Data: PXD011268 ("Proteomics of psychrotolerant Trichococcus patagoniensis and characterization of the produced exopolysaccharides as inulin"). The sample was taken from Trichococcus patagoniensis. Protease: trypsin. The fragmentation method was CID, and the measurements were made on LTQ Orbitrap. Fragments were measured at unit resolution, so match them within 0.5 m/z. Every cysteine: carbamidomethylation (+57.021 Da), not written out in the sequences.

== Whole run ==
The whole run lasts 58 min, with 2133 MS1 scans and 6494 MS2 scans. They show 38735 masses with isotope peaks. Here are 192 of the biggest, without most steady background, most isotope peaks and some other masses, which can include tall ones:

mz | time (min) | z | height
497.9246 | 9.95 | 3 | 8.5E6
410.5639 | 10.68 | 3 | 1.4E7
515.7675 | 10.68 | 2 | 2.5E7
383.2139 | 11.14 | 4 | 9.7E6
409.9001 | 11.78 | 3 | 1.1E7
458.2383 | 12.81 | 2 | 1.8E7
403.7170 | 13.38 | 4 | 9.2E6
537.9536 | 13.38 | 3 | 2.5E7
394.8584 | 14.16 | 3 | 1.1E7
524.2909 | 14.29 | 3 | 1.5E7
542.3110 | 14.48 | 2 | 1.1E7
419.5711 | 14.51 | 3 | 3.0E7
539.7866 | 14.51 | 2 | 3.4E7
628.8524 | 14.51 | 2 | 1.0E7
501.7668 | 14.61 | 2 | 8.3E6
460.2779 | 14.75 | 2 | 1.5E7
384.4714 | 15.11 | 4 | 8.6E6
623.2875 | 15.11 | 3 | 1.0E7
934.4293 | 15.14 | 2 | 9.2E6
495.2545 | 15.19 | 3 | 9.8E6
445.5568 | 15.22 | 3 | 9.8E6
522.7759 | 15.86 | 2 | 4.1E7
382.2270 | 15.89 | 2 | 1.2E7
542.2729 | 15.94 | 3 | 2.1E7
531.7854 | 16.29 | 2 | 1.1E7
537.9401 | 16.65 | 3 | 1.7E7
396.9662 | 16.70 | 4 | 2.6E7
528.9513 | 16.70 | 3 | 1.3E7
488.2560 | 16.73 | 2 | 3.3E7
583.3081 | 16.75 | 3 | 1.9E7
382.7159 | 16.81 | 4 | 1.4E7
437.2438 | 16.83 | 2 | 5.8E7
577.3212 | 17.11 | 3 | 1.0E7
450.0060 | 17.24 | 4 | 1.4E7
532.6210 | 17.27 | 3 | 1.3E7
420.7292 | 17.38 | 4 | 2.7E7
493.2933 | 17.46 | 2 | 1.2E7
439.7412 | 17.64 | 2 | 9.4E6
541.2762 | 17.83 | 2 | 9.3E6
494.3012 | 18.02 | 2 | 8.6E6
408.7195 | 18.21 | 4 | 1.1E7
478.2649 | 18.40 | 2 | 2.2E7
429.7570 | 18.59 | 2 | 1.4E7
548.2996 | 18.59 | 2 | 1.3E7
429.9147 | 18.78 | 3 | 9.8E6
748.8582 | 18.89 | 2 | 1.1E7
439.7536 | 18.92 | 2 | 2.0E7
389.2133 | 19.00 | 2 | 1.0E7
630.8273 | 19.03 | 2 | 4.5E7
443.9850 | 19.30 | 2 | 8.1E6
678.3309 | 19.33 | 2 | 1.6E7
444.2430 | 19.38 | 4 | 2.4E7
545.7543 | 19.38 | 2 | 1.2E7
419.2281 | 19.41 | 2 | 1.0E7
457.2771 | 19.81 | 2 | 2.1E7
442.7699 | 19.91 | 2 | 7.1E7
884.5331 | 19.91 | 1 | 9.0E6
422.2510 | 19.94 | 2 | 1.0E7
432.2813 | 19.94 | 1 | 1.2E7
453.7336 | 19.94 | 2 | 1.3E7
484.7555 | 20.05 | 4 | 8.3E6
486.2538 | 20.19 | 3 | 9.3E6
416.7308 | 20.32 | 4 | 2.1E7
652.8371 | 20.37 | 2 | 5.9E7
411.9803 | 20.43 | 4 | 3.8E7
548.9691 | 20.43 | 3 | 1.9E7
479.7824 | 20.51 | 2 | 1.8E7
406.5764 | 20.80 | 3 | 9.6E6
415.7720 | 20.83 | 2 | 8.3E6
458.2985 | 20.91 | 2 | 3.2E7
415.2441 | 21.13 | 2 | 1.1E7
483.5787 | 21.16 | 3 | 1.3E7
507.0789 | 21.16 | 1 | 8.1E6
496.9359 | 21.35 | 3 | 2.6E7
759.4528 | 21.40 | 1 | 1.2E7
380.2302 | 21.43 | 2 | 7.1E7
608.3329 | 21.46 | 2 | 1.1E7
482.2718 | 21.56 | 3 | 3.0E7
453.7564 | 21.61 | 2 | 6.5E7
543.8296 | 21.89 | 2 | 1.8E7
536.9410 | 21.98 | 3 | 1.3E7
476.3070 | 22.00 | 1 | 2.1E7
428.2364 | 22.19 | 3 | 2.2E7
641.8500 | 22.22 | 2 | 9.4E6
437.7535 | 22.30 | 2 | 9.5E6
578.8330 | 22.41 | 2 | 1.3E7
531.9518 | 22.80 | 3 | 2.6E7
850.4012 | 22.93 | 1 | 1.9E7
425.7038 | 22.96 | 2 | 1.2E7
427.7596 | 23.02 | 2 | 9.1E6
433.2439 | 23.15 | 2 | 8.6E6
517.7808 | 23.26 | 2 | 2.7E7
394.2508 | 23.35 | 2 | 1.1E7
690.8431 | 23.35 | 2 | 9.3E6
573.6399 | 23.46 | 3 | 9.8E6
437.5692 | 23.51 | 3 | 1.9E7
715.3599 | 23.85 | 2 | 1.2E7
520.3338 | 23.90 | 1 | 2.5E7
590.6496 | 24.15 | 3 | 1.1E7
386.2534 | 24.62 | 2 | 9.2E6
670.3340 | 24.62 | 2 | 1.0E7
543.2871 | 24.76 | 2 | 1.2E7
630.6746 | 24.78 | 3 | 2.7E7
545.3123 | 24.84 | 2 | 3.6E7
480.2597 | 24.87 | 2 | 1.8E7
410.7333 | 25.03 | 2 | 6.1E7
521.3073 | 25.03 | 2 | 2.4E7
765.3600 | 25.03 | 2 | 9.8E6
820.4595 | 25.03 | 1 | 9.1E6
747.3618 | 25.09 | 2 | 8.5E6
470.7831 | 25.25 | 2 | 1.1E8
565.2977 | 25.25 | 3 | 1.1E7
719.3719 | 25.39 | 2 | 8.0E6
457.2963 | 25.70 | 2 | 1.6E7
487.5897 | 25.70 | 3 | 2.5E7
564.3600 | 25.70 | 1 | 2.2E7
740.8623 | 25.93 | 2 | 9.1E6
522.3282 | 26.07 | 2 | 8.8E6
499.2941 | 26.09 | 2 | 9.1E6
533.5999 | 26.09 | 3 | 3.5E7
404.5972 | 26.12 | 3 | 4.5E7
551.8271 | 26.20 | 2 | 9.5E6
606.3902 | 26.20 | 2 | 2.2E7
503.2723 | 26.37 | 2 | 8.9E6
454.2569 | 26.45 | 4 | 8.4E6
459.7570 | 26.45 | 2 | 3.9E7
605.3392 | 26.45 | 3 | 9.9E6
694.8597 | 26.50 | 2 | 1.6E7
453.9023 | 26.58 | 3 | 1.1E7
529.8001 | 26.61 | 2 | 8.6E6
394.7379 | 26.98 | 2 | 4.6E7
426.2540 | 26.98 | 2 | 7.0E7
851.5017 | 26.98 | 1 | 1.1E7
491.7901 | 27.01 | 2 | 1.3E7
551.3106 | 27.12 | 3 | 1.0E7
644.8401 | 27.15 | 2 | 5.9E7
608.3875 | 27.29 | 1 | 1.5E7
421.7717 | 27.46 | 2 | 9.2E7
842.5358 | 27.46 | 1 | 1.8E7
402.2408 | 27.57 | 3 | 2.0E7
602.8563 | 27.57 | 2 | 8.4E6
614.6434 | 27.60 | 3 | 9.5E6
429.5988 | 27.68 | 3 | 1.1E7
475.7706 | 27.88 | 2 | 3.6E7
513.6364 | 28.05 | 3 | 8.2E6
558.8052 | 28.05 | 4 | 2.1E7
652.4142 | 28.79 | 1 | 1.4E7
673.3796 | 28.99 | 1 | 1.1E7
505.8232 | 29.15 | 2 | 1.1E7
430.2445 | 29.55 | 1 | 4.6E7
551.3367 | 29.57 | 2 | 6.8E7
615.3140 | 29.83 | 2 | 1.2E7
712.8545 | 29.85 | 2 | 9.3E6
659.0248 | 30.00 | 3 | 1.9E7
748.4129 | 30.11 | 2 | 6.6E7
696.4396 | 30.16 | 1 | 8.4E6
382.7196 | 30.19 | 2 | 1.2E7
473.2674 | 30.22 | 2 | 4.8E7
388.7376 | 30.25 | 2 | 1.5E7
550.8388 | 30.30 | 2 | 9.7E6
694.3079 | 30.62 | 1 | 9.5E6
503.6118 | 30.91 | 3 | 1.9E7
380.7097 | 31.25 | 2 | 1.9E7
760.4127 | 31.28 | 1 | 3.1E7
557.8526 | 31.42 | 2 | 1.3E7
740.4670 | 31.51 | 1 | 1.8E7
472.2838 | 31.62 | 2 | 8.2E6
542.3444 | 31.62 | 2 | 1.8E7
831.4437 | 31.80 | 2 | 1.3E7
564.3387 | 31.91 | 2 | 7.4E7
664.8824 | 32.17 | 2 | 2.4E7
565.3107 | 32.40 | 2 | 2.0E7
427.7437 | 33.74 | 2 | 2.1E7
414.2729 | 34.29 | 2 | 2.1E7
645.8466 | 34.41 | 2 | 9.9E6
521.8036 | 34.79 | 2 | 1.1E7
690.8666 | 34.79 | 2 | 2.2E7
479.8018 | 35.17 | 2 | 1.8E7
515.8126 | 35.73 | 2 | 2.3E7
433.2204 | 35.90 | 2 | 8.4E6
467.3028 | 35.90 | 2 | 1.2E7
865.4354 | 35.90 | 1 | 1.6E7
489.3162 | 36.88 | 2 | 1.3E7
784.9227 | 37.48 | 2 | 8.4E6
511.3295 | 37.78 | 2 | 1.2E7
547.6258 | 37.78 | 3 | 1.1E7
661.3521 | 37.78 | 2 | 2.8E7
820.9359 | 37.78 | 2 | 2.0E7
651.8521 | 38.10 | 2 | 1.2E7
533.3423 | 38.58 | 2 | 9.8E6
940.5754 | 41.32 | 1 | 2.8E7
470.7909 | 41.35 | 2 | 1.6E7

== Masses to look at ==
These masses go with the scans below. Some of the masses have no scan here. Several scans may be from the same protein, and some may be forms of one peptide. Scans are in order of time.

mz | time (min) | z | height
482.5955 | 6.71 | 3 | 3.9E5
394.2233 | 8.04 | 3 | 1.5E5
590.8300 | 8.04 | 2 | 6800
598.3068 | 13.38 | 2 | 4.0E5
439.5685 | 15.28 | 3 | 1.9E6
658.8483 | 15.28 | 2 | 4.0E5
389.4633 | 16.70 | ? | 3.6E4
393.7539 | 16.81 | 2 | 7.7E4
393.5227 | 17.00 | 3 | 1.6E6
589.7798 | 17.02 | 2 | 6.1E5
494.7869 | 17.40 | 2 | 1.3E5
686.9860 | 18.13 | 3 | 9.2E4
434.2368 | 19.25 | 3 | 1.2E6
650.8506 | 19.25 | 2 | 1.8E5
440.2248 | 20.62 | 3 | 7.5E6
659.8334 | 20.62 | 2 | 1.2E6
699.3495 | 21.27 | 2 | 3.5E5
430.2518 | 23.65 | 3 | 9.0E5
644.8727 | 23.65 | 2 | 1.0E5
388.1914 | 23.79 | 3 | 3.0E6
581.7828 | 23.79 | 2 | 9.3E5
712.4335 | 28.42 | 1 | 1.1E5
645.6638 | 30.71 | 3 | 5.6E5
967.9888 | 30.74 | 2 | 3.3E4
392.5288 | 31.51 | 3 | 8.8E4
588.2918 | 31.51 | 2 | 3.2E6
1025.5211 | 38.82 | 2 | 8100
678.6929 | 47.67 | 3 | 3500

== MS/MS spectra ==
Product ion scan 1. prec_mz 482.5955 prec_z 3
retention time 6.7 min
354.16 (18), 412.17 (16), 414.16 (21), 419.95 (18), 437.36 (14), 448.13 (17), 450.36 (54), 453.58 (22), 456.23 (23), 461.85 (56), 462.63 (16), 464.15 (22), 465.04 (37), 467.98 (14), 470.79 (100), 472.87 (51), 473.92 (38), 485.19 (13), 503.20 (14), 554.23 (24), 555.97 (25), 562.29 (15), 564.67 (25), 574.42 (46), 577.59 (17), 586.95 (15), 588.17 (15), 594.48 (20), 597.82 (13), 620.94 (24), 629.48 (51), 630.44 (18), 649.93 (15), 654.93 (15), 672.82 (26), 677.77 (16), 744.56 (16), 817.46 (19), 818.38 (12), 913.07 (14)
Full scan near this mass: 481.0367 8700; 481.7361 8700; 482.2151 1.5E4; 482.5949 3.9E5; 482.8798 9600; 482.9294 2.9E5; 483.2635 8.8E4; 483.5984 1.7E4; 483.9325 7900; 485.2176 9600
Putative peptide: TSEKANLKNNAQK (0.90)
From: Small ribosomal subunit protein bS20 (rpsT, A0A2T5IRE7)
Interpreted peaks: 465.04 (y8^2+), 574.42 (y5), 629.48 (y11^2+), 672.82 (y12^2+), 744.56 (b7)

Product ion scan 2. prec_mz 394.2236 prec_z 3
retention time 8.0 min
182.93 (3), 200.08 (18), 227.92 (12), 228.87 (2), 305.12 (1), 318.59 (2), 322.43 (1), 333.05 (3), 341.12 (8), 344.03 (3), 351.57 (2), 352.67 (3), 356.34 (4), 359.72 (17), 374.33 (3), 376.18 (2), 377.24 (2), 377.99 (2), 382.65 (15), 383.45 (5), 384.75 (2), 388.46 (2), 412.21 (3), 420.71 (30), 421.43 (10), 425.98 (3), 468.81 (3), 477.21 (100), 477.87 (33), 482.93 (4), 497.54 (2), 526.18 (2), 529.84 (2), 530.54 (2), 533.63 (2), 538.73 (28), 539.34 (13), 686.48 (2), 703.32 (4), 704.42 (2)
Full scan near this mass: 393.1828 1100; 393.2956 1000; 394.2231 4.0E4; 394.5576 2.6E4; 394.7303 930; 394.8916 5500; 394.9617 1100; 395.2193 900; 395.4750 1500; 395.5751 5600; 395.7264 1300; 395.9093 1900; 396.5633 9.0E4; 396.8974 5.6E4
Putative peptide: NLIHQNKASR (0.99)
From: Small ribosomal subunit protein bS20 (rpsT, A0A2T5IRE7)
Interpreted peaks: 200.08 (a2), 227.92 (b2), 333.05 (y3), 341.12 (b3), 420.71 (y7^2+), 477.21 (y8^2+), 703.32 (y6), 704.42 (y6 M+1)

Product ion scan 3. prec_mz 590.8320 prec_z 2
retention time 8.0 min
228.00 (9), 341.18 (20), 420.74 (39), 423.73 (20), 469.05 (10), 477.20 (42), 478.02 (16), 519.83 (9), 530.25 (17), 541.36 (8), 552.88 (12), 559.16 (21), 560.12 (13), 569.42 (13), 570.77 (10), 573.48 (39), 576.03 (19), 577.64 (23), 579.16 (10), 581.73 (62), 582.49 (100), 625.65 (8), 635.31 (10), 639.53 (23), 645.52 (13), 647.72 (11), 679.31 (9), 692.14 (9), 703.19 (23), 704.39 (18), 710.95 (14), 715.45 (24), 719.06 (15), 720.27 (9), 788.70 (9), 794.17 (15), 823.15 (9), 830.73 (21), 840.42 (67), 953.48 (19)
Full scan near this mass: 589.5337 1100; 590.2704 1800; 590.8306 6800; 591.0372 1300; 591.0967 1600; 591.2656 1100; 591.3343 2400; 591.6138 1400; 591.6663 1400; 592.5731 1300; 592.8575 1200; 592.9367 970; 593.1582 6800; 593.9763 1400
The same neutral mass as scan 2, at another charge and at about the same time. Shared peaks include that scan's b2, b3, y7^2+ and y8^2+.
Putative peptide: NLIHQNKASR (0.90)
From: Small ribosomal subunit protein bS20 (rpsT, A0A2T5IRE7)
Interpreted peaks: 228.00 (b2), 341.18 (b3), 420.74 (y7^2+), 477.20 (y8^2+), 581.73 (precursor-H2O^2+), 840.42 (y7), 953.48 (y8)

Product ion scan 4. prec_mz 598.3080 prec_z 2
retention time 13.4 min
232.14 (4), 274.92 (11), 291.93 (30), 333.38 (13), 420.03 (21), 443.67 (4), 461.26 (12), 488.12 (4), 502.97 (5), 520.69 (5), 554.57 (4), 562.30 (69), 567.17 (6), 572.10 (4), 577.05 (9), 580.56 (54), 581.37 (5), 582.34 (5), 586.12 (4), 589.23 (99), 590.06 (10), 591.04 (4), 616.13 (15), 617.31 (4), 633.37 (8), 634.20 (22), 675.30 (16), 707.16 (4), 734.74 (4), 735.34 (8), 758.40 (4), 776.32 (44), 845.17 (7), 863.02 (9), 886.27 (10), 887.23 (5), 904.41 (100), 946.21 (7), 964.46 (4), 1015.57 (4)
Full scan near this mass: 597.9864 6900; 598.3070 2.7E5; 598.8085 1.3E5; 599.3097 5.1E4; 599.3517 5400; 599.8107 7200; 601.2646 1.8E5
Putative peptide: YQQTLTQTGR (0.99)
From: DNA polymerase I (polA, A0A2T5IQV1)
Interpreted peaks: 232.14 (y2), 274.92 (b2-NH3), 291.93 (b2), 333.38 (y3), 420.03 (b3), 461.26 (y4), 562.30 (y5), 589.23 (precursor-H2O^2+), 616.13 (b5-H2O), 634.20 (b5), 675.30 (y6), 735.34 (b6), 758.40 (y7-H2O), 776.32 (y7), 886.27 (y8-H2O), 887.23 (y8-H2O M+1), 904.41 (y8), 964.46 (b8), 1015.57 (y9-NH3)

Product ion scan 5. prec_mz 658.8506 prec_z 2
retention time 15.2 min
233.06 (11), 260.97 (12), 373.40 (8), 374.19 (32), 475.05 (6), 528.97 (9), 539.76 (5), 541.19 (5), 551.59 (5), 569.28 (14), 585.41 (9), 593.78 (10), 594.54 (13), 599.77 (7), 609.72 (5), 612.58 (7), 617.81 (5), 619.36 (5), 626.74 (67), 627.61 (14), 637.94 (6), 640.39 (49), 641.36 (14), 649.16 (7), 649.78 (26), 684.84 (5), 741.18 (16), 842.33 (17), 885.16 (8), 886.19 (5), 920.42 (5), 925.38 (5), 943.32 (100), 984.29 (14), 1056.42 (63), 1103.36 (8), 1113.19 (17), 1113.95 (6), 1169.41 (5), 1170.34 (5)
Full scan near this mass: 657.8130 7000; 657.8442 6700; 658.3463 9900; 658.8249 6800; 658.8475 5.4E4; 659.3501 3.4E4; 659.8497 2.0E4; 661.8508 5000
Putative peptide: M[+15.9949]IITTTAHVEGK (0.99)
From: UPF0145 protein C8U37_1214 (C8U37_1214, A0A2T5ICS8)
Interpreted peaks: 233.06 (a2), 260.97 (b2), 374.19 (b3), 475.05 (b4), 528.97 (y10^2+), 569.28 (y5), 585.41 (y11^2+), 640.39 (y6), 641.36 (y6 M+1), 649.16 (a6), 649.78 (precursor-H2O^2+), 741.18 (y7), 842.33 (y8), 885.16 (b8), 886.19 (b8 M+1), 925.38 (y9-H2O), 943.32 (y9), 984.29 (b9), 1056.42 (y10), 1113.19 (b10), 1169.41 (y11), 1170.34 (b11)

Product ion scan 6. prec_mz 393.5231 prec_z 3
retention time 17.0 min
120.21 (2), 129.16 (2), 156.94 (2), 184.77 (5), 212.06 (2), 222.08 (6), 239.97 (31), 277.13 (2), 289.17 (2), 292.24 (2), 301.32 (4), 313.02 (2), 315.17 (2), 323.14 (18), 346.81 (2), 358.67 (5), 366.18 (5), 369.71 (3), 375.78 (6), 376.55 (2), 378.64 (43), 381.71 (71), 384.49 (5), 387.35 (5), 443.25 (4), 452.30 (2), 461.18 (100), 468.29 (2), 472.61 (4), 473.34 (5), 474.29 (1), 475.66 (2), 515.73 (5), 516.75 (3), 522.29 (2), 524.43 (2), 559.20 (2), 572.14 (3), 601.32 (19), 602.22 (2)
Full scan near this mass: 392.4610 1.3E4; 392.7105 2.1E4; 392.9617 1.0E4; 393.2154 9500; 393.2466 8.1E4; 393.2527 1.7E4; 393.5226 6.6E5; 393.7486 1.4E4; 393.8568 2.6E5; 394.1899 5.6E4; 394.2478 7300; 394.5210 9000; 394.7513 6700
Putative peptide: EQFEM[+15.9949]LTHK (0.90)
From: Small ribosomal subunit protein uS10 (rpsJ, A0A2T5IPA1)
Interpreted peaks: 120.21 (imm F), 239.97 (b2-H2O), 323.14 (y5^2+), 378.64 (y6-H2O^2+), 461.18 (y7^2+)

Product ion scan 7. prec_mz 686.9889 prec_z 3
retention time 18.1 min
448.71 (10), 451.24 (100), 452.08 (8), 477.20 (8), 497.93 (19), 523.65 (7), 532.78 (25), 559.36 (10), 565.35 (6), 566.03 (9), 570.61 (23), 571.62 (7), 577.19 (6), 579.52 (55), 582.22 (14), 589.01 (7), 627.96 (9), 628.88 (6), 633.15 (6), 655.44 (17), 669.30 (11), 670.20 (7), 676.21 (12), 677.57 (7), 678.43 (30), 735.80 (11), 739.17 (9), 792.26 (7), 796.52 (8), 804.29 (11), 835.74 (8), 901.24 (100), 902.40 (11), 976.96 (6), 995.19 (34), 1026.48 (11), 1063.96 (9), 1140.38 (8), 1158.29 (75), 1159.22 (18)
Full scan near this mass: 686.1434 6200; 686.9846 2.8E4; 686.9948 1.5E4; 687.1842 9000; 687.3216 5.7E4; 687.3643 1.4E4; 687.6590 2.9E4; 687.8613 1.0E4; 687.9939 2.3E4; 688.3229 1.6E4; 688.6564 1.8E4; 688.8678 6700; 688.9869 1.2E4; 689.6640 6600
Putative peptide: M[+15.9949]GM[+15.9949]TEKADVYPQSLSGGQK (0.99)
From: Amino acid ABC transporter ATP-binding protein (PAAT family) (C8U37_11458, A0A2T5IHL4)
Interpreted peaks: 448.71 (b8^2+), 451.24 (y9^2+), 497.93 (b9^2+), 523.65 (y10-H2O^2+), 532.78 (y10^2+), 570.61 (b10-H2O^2+), 579.52 (b10^2+), 582.22 (y11^2+ or b5), 589.01 (y6), 627.96 (b11^2+), 676.21 (y7), 735.80 (b13^2+), 739.17 (y14^2+), 792.26 (b14^2+), 804.29 (y8), 835.74 (b15^2+), 901.24 (y9), 902.40 (y9 M+1), 995.19 (b9), 1140.38 (b10-H2O), 1158.29 (b10), 1159.22 (b10 M+1)

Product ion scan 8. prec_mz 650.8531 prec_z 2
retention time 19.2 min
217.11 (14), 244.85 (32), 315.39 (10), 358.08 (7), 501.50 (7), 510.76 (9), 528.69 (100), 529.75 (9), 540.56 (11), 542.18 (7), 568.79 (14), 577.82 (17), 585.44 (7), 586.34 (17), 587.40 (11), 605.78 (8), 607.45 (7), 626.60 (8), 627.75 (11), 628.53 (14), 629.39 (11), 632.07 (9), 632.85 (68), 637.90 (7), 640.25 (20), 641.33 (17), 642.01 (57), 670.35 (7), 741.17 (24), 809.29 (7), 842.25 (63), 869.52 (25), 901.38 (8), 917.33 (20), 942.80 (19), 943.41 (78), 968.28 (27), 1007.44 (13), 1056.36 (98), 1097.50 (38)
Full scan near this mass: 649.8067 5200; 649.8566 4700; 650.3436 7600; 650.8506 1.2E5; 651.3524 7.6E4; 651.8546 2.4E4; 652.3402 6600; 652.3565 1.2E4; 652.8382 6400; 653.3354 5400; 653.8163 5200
Against scan 5, the neutral mass is about 15.99 Da lighter. The peaks in common include scan 5's y6, y7, y8, y9, y10, y10^2+ and y11^2+. Shifted by that mass: that scan's b2 to 244.85, b3 to 358.08, b8 to 869.52, b9 to 968.28, b10 to 1097.50.
Putative peptide: MIITTTAHVEGK (0.99)
From: UPF0145 protein C8U37_1214 (C8U37_1214, A0A2T5ICS8)
Interpreted peaks: 217.11 (a2), 244.85 (b2), 358.08 (b3), 528.69 (y10^2+), 542.18 (b5-H2O), 577.82 (b11^2+), 585.44 (y11^2+), 640.25 (y6), 642.01 (precursor-H2O^2+), 741.17 (y7), 842.25 (y8), 869.52 (b8), 943.41 (y9), 968.28 (b9), 1056.36 (y10), 1097.50 (b10)

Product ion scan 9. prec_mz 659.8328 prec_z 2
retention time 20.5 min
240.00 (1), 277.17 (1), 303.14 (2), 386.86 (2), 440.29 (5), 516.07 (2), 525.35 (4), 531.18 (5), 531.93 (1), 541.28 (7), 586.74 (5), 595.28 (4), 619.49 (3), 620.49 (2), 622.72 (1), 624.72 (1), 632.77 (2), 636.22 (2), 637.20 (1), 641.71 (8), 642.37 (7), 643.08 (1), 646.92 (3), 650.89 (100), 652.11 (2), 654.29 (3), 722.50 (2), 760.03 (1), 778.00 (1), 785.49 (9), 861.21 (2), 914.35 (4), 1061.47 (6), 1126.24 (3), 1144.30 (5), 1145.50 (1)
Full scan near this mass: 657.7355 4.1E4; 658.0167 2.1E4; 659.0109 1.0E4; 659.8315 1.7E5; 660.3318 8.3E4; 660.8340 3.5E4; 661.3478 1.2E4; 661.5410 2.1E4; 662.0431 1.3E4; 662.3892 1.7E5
Putative peptide: EQFEMLTHKR (0.99)
From: Small ribosomal subunit protein uS10 (rpsJ, A0A2T5IPA1)
Interpreted peaks: 303.14 (y2), 440.29 (y3), 516.07 (b4-H2O), 531.18 (y8^2+), 541.28 (y4), 595.28 (y9^2+), 636.22 (y5-H2O), 637.20 (y5-H2O M+1), 650.89 (precursor-H2O^2+), 654.29 (y5), 785.49 (y6), 914.35 (y7), 1061.47 (y8), 1144.30 (b9)

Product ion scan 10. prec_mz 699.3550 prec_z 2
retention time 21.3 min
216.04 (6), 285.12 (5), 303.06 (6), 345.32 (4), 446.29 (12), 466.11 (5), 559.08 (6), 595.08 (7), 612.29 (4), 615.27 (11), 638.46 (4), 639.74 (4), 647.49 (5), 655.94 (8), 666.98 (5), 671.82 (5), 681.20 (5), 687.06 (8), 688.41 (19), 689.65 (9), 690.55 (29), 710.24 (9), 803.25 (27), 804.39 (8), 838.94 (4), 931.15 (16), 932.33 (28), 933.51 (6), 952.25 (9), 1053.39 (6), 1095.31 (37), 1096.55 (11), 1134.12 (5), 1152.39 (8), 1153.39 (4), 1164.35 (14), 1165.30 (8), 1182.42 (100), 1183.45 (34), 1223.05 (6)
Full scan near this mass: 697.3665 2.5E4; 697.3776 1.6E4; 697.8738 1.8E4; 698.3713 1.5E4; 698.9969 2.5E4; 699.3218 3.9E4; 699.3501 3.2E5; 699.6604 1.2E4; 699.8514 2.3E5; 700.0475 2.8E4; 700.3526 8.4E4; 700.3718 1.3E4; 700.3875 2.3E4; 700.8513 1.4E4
Putative peptide: SKSYEDELTVAR (0.99)
From: UPF0145 protein C8U37_1214 (C8U37_1214, A0A2T5ICS8)
Interpreted peaks: 216.04 (b2), 285.12 (b3-H2O), 303.06 (b3), 446.29 (y4), 466.11 (b4), 559.08 (y5), 595.08 (b5), 612.29 (b11^2+), 655.94 (y11^2+), 688.41 (y6), 710.24 (b6), 803.25 (y7), 804.39 (y7 M+1), 932.33 (y8), 933.51 (y8 M+1), 952.25 (b8), 1053.39 (b9), 1095.31 (y9), 1152.39 (b10), 1153.39 (b10 M+1), 1164.35 (y10-H2O), 1165.30 (y10-H2O M+1), 1182.42 (y10), 1183.45 (y10 M+1)

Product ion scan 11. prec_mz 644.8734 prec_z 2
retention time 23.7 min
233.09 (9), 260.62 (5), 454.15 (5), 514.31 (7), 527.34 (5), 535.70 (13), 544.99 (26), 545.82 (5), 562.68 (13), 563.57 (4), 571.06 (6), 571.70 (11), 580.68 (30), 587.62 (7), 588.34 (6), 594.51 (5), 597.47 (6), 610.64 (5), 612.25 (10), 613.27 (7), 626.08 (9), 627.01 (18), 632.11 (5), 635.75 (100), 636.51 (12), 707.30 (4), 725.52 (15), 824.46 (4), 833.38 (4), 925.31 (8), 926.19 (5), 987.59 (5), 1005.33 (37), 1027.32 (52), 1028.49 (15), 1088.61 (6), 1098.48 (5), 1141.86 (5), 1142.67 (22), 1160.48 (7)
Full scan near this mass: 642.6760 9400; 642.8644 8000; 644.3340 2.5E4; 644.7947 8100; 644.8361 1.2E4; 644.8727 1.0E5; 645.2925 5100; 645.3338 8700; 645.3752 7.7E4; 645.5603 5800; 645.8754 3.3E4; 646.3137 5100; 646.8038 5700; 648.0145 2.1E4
Putative peptide: SLYTVIRATHK (0.99)
From: Small ribosomal subunit protein uS10 (rpsJ, A0A2T5IPA1)
Interpreted peaks: 535.70 (y9-H2O^2+), 544.99 (y9^2+), 571.70 (b10^2+), 612.25 (y5), 635.75 (precursor-H2O^2+), 707.30 (y6-H2O), 725.52 (y6), 824.46 (y7), 833.38 (b7), 925.31 (y8), 926.19 (y8 M+1), 987.59 (b9-H2O), 1005.33 (b9), 1088.61 (y9), 1142.67 (b10)

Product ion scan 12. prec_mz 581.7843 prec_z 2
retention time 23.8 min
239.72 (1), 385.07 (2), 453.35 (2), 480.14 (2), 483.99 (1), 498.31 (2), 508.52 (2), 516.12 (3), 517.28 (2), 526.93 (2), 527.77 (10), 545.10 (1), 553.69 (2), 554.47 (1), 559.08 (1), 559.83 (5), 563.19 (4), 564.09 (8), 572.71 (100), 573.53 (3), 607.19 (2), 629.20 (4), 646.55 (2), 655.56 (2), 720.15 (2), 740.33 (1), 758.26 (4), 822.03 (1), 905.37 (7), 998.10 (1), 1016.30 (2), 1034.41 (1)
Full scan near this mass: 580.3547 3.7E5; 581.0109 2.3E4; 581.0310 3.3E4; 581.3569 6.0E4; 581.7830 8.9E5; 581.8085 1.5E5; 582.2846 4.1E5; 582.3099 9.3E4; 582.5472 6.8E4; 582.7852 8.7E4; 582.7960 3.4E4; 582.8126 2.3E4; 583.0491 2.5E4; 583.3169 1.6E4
Against scan 9, the neutral mass is about 156.10 Da lighter. Shifted by that mass: scan 9's y4 to 385.07 (y3 here), y5 to 498.31 (y4 here), y6 to 629.20 (y5 here), y7 to 758.26 (y6 here), y8 to 905.37 (y7 here).
Putative peptide: EQFEMLTHK (0.99)
From: Small ribosomal subunit protein uS10 (rpsJ, A0A2T5IPA1)
Interpreted peaks: 385.07 (y3), 453.35 (y7^2+), 498.31 (y4), 516.12 (b4-H2O), 572.71 (precursor-H2O^2+), 629.20 (y5), 758.26 (y6), 905.37 (y7)

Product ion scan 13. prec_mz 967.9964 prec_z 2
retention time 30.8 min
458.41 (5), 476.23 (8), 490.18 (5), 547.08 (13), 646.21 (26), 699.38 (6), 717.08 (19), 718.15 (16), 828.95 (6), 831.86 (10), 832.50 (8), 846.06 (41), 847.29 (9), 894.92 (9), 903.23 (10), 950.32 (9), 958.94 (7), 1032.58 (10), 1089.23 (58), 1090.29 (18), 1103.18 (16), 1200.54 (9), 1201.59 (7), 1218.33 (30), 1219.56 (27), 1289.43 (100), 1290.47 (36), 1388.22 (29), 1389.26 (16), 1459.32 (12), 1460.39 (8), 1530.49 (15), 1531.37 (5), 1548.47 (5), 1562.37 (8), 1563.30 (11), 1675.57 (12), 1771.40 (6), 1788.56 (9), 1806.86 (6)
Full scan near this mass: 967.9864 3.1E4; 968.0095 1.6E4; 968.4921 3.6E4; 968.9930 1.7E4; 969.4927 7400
Putative peptide: KFEAAVAEGAENSEELLK (0.99)
From: Small ribosomal subunit protein bS20 (rpsT, A0A2T5IRE7)
Interpreted peaks: 476.23 (b4), 547.08 (b5), 646.21 (b6), 699.38 (b7-H2O), 717.08 (b7), 846.06 (b8), 894.92 (b17^2+ or y17-H2O^2+), 903.23 (b9), 958.94 (precursor-H2O^2+), 1089.23 (y10), 1090.29 (y10 M+1), 1103.18 (b11), 1218.33 (y11), 1289.43 (y12), 1290.47 (y12 M+1), 1388.22 (y13), 1389.26 (y13 M+1), 1459.32 (y14), 1460.39 (y14 M+1), 1530.49 (y15), 1531.37 (y15 M+1), 1562.37 (b15), 1675.57 (b16), 1771.40 (b17-NH3), 1788.56 (b17), 1806.86 (y17)

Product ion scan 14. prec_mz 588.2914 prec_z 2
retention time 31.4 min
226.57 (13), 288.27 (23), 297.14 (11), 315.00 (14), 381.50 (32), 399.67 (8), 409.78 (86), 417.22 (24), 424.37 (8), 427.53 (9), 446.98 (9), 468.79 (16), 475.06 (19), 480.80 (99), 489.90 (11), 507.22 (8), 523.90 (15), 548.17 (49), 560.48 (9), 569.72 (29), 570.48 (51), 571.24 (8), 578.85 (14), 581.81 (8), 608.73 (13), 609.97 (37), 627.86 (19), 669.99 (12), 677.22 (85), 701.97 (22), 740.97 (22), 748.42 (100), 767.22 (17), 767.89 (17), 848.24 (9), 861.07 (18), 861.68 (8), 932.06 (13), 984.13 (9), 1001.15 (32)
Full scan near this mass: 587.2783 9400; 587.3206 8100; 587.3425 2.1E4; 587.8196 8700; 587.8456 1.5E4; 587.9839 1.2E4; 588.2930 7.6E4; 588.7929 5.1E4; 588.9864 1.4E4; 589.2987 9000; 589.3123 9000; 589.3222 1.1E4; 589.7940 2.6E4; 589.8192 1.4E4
Putative peptide: ENALAEMEIR (0.99)
From: UPF0145 protein C8U37_1214 (C8U37_1214, A0A2T5ICS8)
Interpreted peaks: 288.27 (y2), 297.14 (b3-H2O), 315.00 (b3), 417.22 (y3), 523.90 (y9^2+), 548.17 (y4), 677.22 (y5), 748.42 (y6), 1001.15 (b9)

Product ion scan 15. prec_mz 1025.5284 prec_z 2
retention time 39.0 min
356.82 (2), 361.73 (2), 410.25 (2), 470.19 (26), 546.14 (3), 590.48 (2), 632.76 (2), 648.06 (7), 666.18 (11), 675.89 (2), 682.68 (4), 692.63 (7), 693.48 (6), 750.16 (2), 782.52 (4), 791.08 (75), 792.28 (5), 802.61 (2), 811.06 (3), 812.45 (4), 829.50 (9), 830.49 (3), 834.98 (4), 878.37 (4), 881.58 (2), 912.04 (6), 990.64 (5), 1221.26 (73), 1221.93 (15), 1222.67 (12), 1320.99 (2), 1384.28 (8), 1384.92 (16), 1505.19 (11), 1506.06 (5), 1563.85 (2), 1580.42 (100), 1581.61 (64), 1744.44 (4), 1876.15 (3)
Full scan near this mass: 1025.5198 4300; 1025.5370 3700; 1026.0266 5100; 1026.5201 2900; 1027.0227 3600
Putative peptide: ILSGVPVYPM[+15.9949]SDMVEQLR (0.80) or ILSGVPVYPMSDM[+15.9949]VEQLR (0.05)
Localization is not certain.
From: Redox-sensing transcriptional repressor Rex (rex, A0A2T5I8B5)
Interpreted peaks (top candidate): 470.19 (b5), 666.18 (b7), 692.63 (y11^2+), 791.08 (y13^2+), 812.45 (b8-NH3), 829.50 (b8), 830.49 (b8 M+1), 1221.26 (y10), 1384.28 (y11), 1580.42 (y13), 1581.61 (y13 M+1)

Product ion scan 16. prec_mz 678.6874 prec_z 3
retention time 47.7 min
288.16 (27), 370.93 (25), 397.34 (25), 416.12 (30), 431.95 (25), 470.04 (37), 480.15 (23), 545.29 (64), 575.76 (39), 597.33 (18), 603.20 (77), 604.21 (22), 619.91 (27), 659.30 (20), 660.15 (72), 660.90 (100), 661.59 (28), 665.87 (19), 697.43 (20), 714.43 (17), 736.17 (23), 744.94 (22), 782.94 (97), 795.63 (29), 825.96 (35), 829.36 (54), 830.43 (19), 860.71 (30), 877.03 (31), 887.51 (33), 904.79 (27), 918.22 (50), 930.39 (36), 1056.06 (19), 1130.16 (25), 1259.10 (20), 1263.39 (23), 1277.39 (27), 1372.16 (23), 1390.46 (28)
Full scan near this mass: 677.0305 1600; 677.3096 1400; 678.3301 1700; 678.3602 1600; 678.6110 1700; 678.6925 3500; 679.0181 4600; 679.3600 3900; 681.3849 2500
Putative peptide: ILSGVPVYPMSDMVEQLR (0.99)
From: Redox-sensing transcriptional repressor Rex (rex, A0A2T5I8B5)
Interpreted peaks: 288.16 (y2), 370.93 (b4), 416.12 (y3), 470.04 (b5), 545.29 (y4), 603.20 (y10^2+), 736.17 (b14-H2O^2+), 782.94 (y13^2+), 829.36 (b8), 830.43 (b8 M+1), 860.71 (y15^2+), 904.79 (y16^2+), 930.39 (b17^2+), 1390.46 (b13)

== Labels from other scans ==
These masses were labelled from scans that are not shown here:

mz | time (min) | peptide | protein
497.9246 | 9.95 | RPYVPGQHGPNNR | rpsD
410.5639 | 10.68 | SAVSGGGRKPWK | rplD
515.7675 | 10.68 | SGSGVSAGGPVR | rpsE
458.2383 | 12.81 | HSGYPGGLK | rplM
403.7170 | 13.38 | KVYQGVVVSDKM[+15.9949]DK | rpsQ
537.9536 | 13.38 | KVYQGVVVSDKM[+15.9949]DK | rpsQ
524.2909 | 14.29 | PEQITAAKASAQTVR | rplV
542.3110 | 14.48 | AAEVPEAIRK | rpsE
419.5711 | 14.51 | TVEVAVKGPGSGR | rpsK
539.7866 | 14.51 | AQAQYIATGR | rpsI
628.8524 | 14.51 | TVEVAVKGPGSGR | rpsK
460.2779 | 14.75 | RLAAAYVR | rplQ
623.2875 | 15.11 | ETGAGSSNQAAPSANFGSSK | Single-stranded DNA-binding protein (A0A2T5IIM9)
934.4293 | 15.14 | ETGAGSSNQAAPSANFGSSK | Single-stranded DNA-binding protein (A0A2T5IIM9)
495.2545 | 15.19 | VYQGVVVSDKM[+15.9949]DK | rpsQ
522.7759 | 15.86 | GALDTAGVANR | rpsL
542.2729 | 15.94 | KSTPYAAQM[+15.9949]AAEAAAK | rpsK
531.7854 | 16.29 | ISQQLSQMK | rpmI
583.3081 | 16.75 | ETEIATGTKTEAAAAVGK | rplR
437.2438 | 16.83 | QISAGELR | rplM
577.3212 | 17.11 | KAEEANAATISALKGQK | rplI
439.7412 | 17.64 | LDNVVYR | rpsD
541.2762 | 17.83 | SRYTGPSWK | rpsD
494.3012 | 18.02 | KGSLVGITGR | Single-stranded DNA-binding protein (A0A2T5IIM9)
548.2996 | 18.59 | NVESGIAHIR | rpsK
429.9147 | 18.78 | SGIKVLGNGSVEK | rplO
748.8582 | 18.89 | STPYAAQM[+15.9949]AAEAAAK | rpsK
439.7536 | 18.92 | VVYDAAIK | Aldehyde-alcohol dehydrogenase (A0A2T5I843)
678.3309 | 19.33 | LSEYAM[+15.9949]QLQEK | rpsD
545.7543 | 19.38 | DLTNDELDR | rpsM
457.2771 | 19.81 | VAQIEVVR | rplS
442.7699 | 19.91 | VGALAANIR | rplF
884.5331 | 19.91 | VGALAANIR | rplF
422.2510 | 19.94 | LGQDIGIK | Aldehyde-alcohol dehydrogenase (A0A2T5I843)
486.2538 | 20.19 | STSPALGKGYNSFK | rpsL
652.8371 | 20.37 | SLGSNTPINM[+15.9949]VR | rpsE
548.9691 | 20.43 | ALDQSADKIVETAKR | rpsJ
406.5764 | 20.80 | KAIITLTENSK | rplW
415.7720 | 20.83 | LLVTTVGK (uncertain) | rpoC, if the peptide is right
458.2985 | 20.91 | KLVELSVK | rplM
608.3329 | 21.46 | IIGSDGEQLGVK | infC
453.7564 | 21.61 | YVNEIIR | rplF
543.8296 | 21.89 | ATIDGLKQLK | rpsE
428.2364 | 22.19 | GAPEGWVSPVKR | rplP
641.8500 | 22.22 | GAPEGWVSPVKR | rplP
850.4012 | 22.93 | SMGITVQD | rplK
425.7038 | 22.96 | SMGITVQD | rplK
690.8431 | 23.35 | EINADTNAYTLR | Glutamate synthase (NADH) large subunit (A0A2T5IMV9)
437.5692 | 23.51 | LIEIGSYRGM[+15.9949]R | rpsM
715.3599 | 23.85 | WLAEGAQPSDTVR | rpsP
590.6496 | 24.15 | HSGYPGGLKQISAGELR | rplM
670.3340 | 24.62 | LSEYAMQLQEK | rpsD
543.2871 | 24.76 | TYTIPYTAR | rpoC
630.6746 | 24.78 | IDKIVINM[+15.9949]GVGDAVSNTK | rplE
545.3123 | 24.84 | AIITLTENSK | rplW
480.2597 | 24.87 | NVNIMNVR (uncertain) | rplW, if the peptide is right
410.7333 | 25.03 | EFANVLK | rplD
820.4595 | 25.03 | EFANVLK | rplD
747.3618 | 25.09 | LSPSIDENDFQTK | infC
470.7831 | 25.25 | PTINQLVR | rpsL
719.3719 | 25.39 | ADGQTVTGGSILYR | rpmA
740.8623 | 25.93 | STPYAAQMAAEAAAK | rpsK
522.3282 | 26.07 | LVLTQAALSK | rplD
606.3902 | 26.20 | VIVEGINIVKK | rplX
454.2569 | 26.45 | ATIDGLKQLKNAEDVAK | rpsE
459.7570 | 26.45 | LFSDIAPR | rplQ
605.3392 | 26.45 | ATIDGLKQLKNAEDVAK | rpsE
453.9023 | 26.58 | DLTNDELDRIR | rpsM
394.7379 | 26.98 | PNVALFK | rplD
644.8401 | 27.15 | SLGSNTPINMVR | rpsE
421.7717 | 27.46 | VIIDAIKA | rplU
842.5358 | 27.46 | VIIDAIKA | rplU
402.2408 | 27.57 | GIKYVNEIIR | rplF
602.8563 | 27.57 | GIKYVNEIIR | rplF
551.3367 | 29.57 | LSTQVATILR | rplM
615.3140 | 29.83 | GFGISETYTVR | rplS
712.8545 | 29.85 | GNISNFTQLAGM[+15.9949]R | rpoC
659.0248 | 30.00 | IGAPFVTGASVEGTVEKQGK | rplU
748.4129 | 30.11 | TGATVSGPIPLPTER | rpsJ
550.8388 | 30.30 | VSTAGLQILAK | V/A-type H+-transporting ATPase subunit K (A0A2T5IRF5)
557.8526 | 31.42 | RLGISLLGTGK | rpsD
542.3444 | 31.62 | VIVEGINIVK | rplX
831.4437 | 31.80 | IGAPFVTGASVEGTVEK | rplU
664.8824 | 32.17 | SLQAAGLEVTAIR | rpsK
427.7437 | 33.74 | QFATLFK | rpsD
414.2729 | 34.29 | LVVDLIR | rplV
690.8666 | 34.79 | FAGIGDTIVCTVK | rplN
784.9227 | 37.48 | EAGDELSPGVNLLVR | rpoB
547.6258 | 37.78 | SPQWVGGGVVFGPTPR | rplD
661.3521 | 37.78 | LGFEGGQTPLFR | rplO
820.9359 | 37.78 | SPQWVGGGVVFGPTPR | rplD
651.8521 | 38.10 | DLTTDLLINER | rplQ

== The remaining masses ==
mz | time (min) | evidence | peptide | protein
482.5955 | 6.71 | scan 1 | TSEKANLKNNAQK | rpsT
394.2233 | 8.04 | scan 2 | NLIHQNKASR | rpsT
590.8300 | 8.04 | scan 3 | NLIHQNKASR | rpsT
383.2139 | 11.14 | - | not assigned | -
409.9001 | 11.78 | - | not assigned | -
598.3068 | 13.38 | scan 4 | YQQTLTQTGR | polA
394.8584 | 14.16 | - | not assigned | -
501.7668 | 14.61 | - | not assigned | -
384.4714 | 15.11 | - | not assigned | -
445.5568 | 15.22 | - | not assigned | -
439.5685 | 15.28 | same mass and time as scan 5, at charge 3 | M[+15.9949]IITTTAHVEGK | UPF0145 protein C8U37_1214 (A0A2T5ICS8)
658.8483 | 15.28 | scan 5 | M[+15.9949]IITTTAHVEGK | UPF0145 protein C8U37_1214 (A0A2T5ICS8)
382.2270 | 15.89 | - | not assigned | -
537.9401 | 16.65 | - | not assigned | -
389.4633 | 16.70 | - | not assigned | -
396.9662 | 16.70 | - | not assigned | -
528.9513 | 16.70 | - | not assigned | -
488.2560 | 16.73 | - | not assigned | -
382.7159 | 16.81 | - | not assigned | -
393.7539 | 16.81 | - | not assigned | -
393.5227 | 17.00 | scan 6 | EQFEM[+15.9949]LTHK | rpsJ
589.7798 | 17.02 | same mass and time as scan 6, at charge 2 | EQFEM[+15.9949]LTHK | rpsJ
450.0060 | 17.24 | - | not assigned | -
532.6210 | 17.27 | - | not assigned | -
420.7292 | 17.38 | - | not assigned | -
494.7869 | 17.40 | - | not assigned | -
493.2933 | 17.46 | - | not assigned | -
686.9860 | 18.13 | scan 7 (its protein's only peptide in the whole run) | M[+15.9949]GM[+15.9949]TEKADVYPQSLSGGQK | Amino acid ABC transporter ATP-binding protein (PAAT family) (A0A2T5IHL4) (rests on one peptide)
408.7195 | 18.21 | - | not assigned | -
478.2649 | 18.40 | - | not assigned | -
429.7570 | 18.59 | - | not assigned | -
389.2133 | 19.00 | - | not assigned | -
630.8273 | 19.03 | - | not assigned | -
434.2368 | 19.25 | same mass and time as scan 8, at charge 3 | MIITTTAHVEGK | UPF0145 protein C8U37_1214 (A0A2T5ICS8)
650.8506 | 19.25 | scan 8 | MIITTTAHVEGK | UPF0145 protein C8U37_1214 (A0A2T5ICS8)
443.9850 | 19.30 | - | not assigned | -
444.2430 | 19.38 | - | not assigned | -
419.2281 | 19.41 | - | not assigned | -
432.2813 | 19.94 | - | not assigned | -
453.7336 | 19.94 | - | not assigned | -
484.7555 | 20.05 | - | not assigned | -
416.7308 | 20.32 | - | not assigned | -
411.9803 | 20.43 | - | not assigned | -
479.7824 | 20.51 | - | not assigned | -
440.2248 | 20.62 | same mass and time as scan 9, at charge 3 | EQFEMLTHKR | rpsJ
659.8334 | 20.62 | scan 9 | EQFEMLTHKR | rpsJ
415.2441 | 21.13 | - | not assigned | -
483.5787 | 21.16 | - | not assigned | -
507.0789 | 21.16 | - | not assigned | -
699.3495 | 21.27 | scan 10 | SKSYEDELTVAR | UPF0145 protein C8U37_1214 (A0A2T5ICS8)
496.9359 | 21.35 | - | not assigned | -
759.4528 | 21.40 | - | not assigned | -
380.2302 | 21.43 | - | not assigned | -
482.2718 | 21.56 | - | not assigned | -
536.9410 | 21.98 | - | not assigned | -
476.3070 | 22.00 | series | probably an ethoxylated polymer, in a series with steps of C2H4O | -
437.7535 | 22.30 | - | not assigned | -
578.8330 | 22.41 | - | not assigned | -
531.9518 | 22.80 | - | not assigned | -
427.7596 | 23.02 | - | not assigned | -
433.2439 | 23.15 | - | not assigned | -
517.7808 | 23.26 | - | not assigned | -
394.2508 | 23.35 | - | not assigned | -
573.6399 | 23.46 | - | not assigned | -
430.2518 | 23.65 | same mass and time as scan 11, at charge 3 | SLYTVIRATHK | rpsJ
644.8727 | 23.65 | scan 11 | SLYTVIRATHK | rpsJ
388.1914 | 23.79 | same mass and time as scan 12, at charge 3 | EQFEMLTHK | rpsJ
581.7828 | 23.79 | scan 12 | EQFEMLTHK | rpsJ
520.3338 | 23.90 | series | probably an ethoxylated polymer, in a series with steps of C2H4O | -
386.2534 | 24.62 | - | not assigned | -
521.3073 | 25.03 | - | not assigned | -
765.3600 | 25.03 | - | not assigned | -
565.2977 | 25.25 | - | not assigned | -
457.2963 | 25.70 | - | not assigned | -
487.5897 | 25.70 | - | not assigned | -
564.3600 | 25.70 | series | probably an ethoxylated polymer, in a series with steps of C2H4O | -
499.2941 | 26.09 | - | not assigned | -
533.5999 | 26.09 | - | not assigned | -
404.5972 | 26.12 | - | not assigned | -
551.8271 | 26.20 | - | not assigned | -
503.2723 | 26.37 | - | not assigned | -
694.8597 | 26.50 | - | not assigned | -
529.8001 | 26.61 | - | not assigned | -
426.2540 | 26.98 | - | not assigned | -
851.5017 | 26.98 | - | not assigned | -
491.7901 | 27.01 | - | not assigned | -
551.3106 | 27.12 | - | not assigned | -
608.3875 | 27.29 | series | probably an ethoxylated polymer, in a series with steps of C2H4O | -
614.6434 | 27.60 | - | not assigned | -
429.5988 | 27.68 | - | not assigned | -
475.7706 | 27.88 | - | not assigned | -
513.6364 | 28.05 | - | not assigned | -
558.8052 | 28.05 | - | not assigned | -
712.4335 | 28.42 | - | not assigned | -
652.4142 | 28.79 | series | probably an ethoxylated polymer, in a series with steps of C2H4O | -
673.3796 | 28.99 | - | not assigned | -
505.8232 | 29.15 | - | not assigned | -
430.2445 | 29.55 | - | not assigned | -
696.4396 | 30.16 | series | probably an ethoxylated polymer, in a series with steps of C2H4O | -
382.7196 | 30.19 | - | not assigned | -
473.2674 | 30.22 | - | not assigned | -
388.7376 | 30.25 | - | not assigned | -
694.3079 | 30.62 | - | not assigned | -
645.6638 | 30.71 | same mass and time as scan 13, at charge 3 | KFEAAVAEGAENSEELLK | rpsT
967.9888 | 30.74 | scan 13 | KFEAAVAEGAENSEELLK | rpsT
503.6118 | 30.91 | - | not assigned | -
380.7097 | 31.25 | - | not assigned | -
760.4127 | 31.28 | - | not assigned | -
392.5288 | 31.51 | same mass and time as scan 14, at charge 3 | ENALAEMEIR | UPF0145 protein C8U37_1214 (A0A2T5ICS8)
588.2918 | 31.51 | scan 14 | ENALAEMEIR | UPF0145 protein C8U37_1214 (A0A2T5ICS8)
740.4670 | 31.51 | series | probably an ethoxylated polymer, in a series with steps of C2H4O | -
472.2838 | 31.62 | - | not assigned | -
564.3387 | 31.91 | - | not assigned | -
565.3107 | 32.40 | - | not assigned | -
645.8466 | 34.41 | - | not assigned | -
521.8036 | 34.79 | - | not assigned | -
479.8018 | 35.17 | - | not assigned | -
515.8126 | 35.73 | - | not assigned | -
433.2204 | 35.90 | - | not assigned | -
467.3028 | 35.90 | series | probably an ethoxylated polymer, in a series with steps of C2H4O | -
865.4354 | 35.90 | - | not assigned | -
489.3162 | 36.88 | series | probably an ethoxylated polymer, in a series with steps of C2H4O | -
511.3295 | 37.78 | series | probably an ethoxylated polymer, in a series with steps of C2H4O | -
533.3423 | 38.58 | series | probably an ethoxylated polymer, in a series with steps of C2H4O | -
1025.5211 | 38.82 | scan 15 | ILSGVPVYPM[+15.9949]SDMVEQLR (site uncertain) | rex
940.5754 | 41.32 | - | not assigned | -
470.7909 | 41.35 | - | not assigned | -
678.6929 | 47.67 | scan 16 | ILSGVPVYPMSDMVEQLR | rex

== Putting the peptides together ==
- Scans 1, 2, 3 and 13: 3 peptides of Small ribosomal subunit protein bS20 (rpsT, A0A2T5IRE7). These scans cover residues 13-25, 34-51 and 64-73 of its 84 residues.
- Scans 5, 8, 10 and 14: 3 peptides of UPF0145 protein C8U37_1214 (C8U37_1214, A0A2T5ICS8). These scans cover residues 1-12 and 47-68 of its 113 residues.
- Scans 6, 9, 11 and 12: 3 peptides of Small ribosomal subunit protein uS10 (rpsJ, A0A2T5IPA1). These scans cover residues 47-57 and 63-72 of its 102 residues.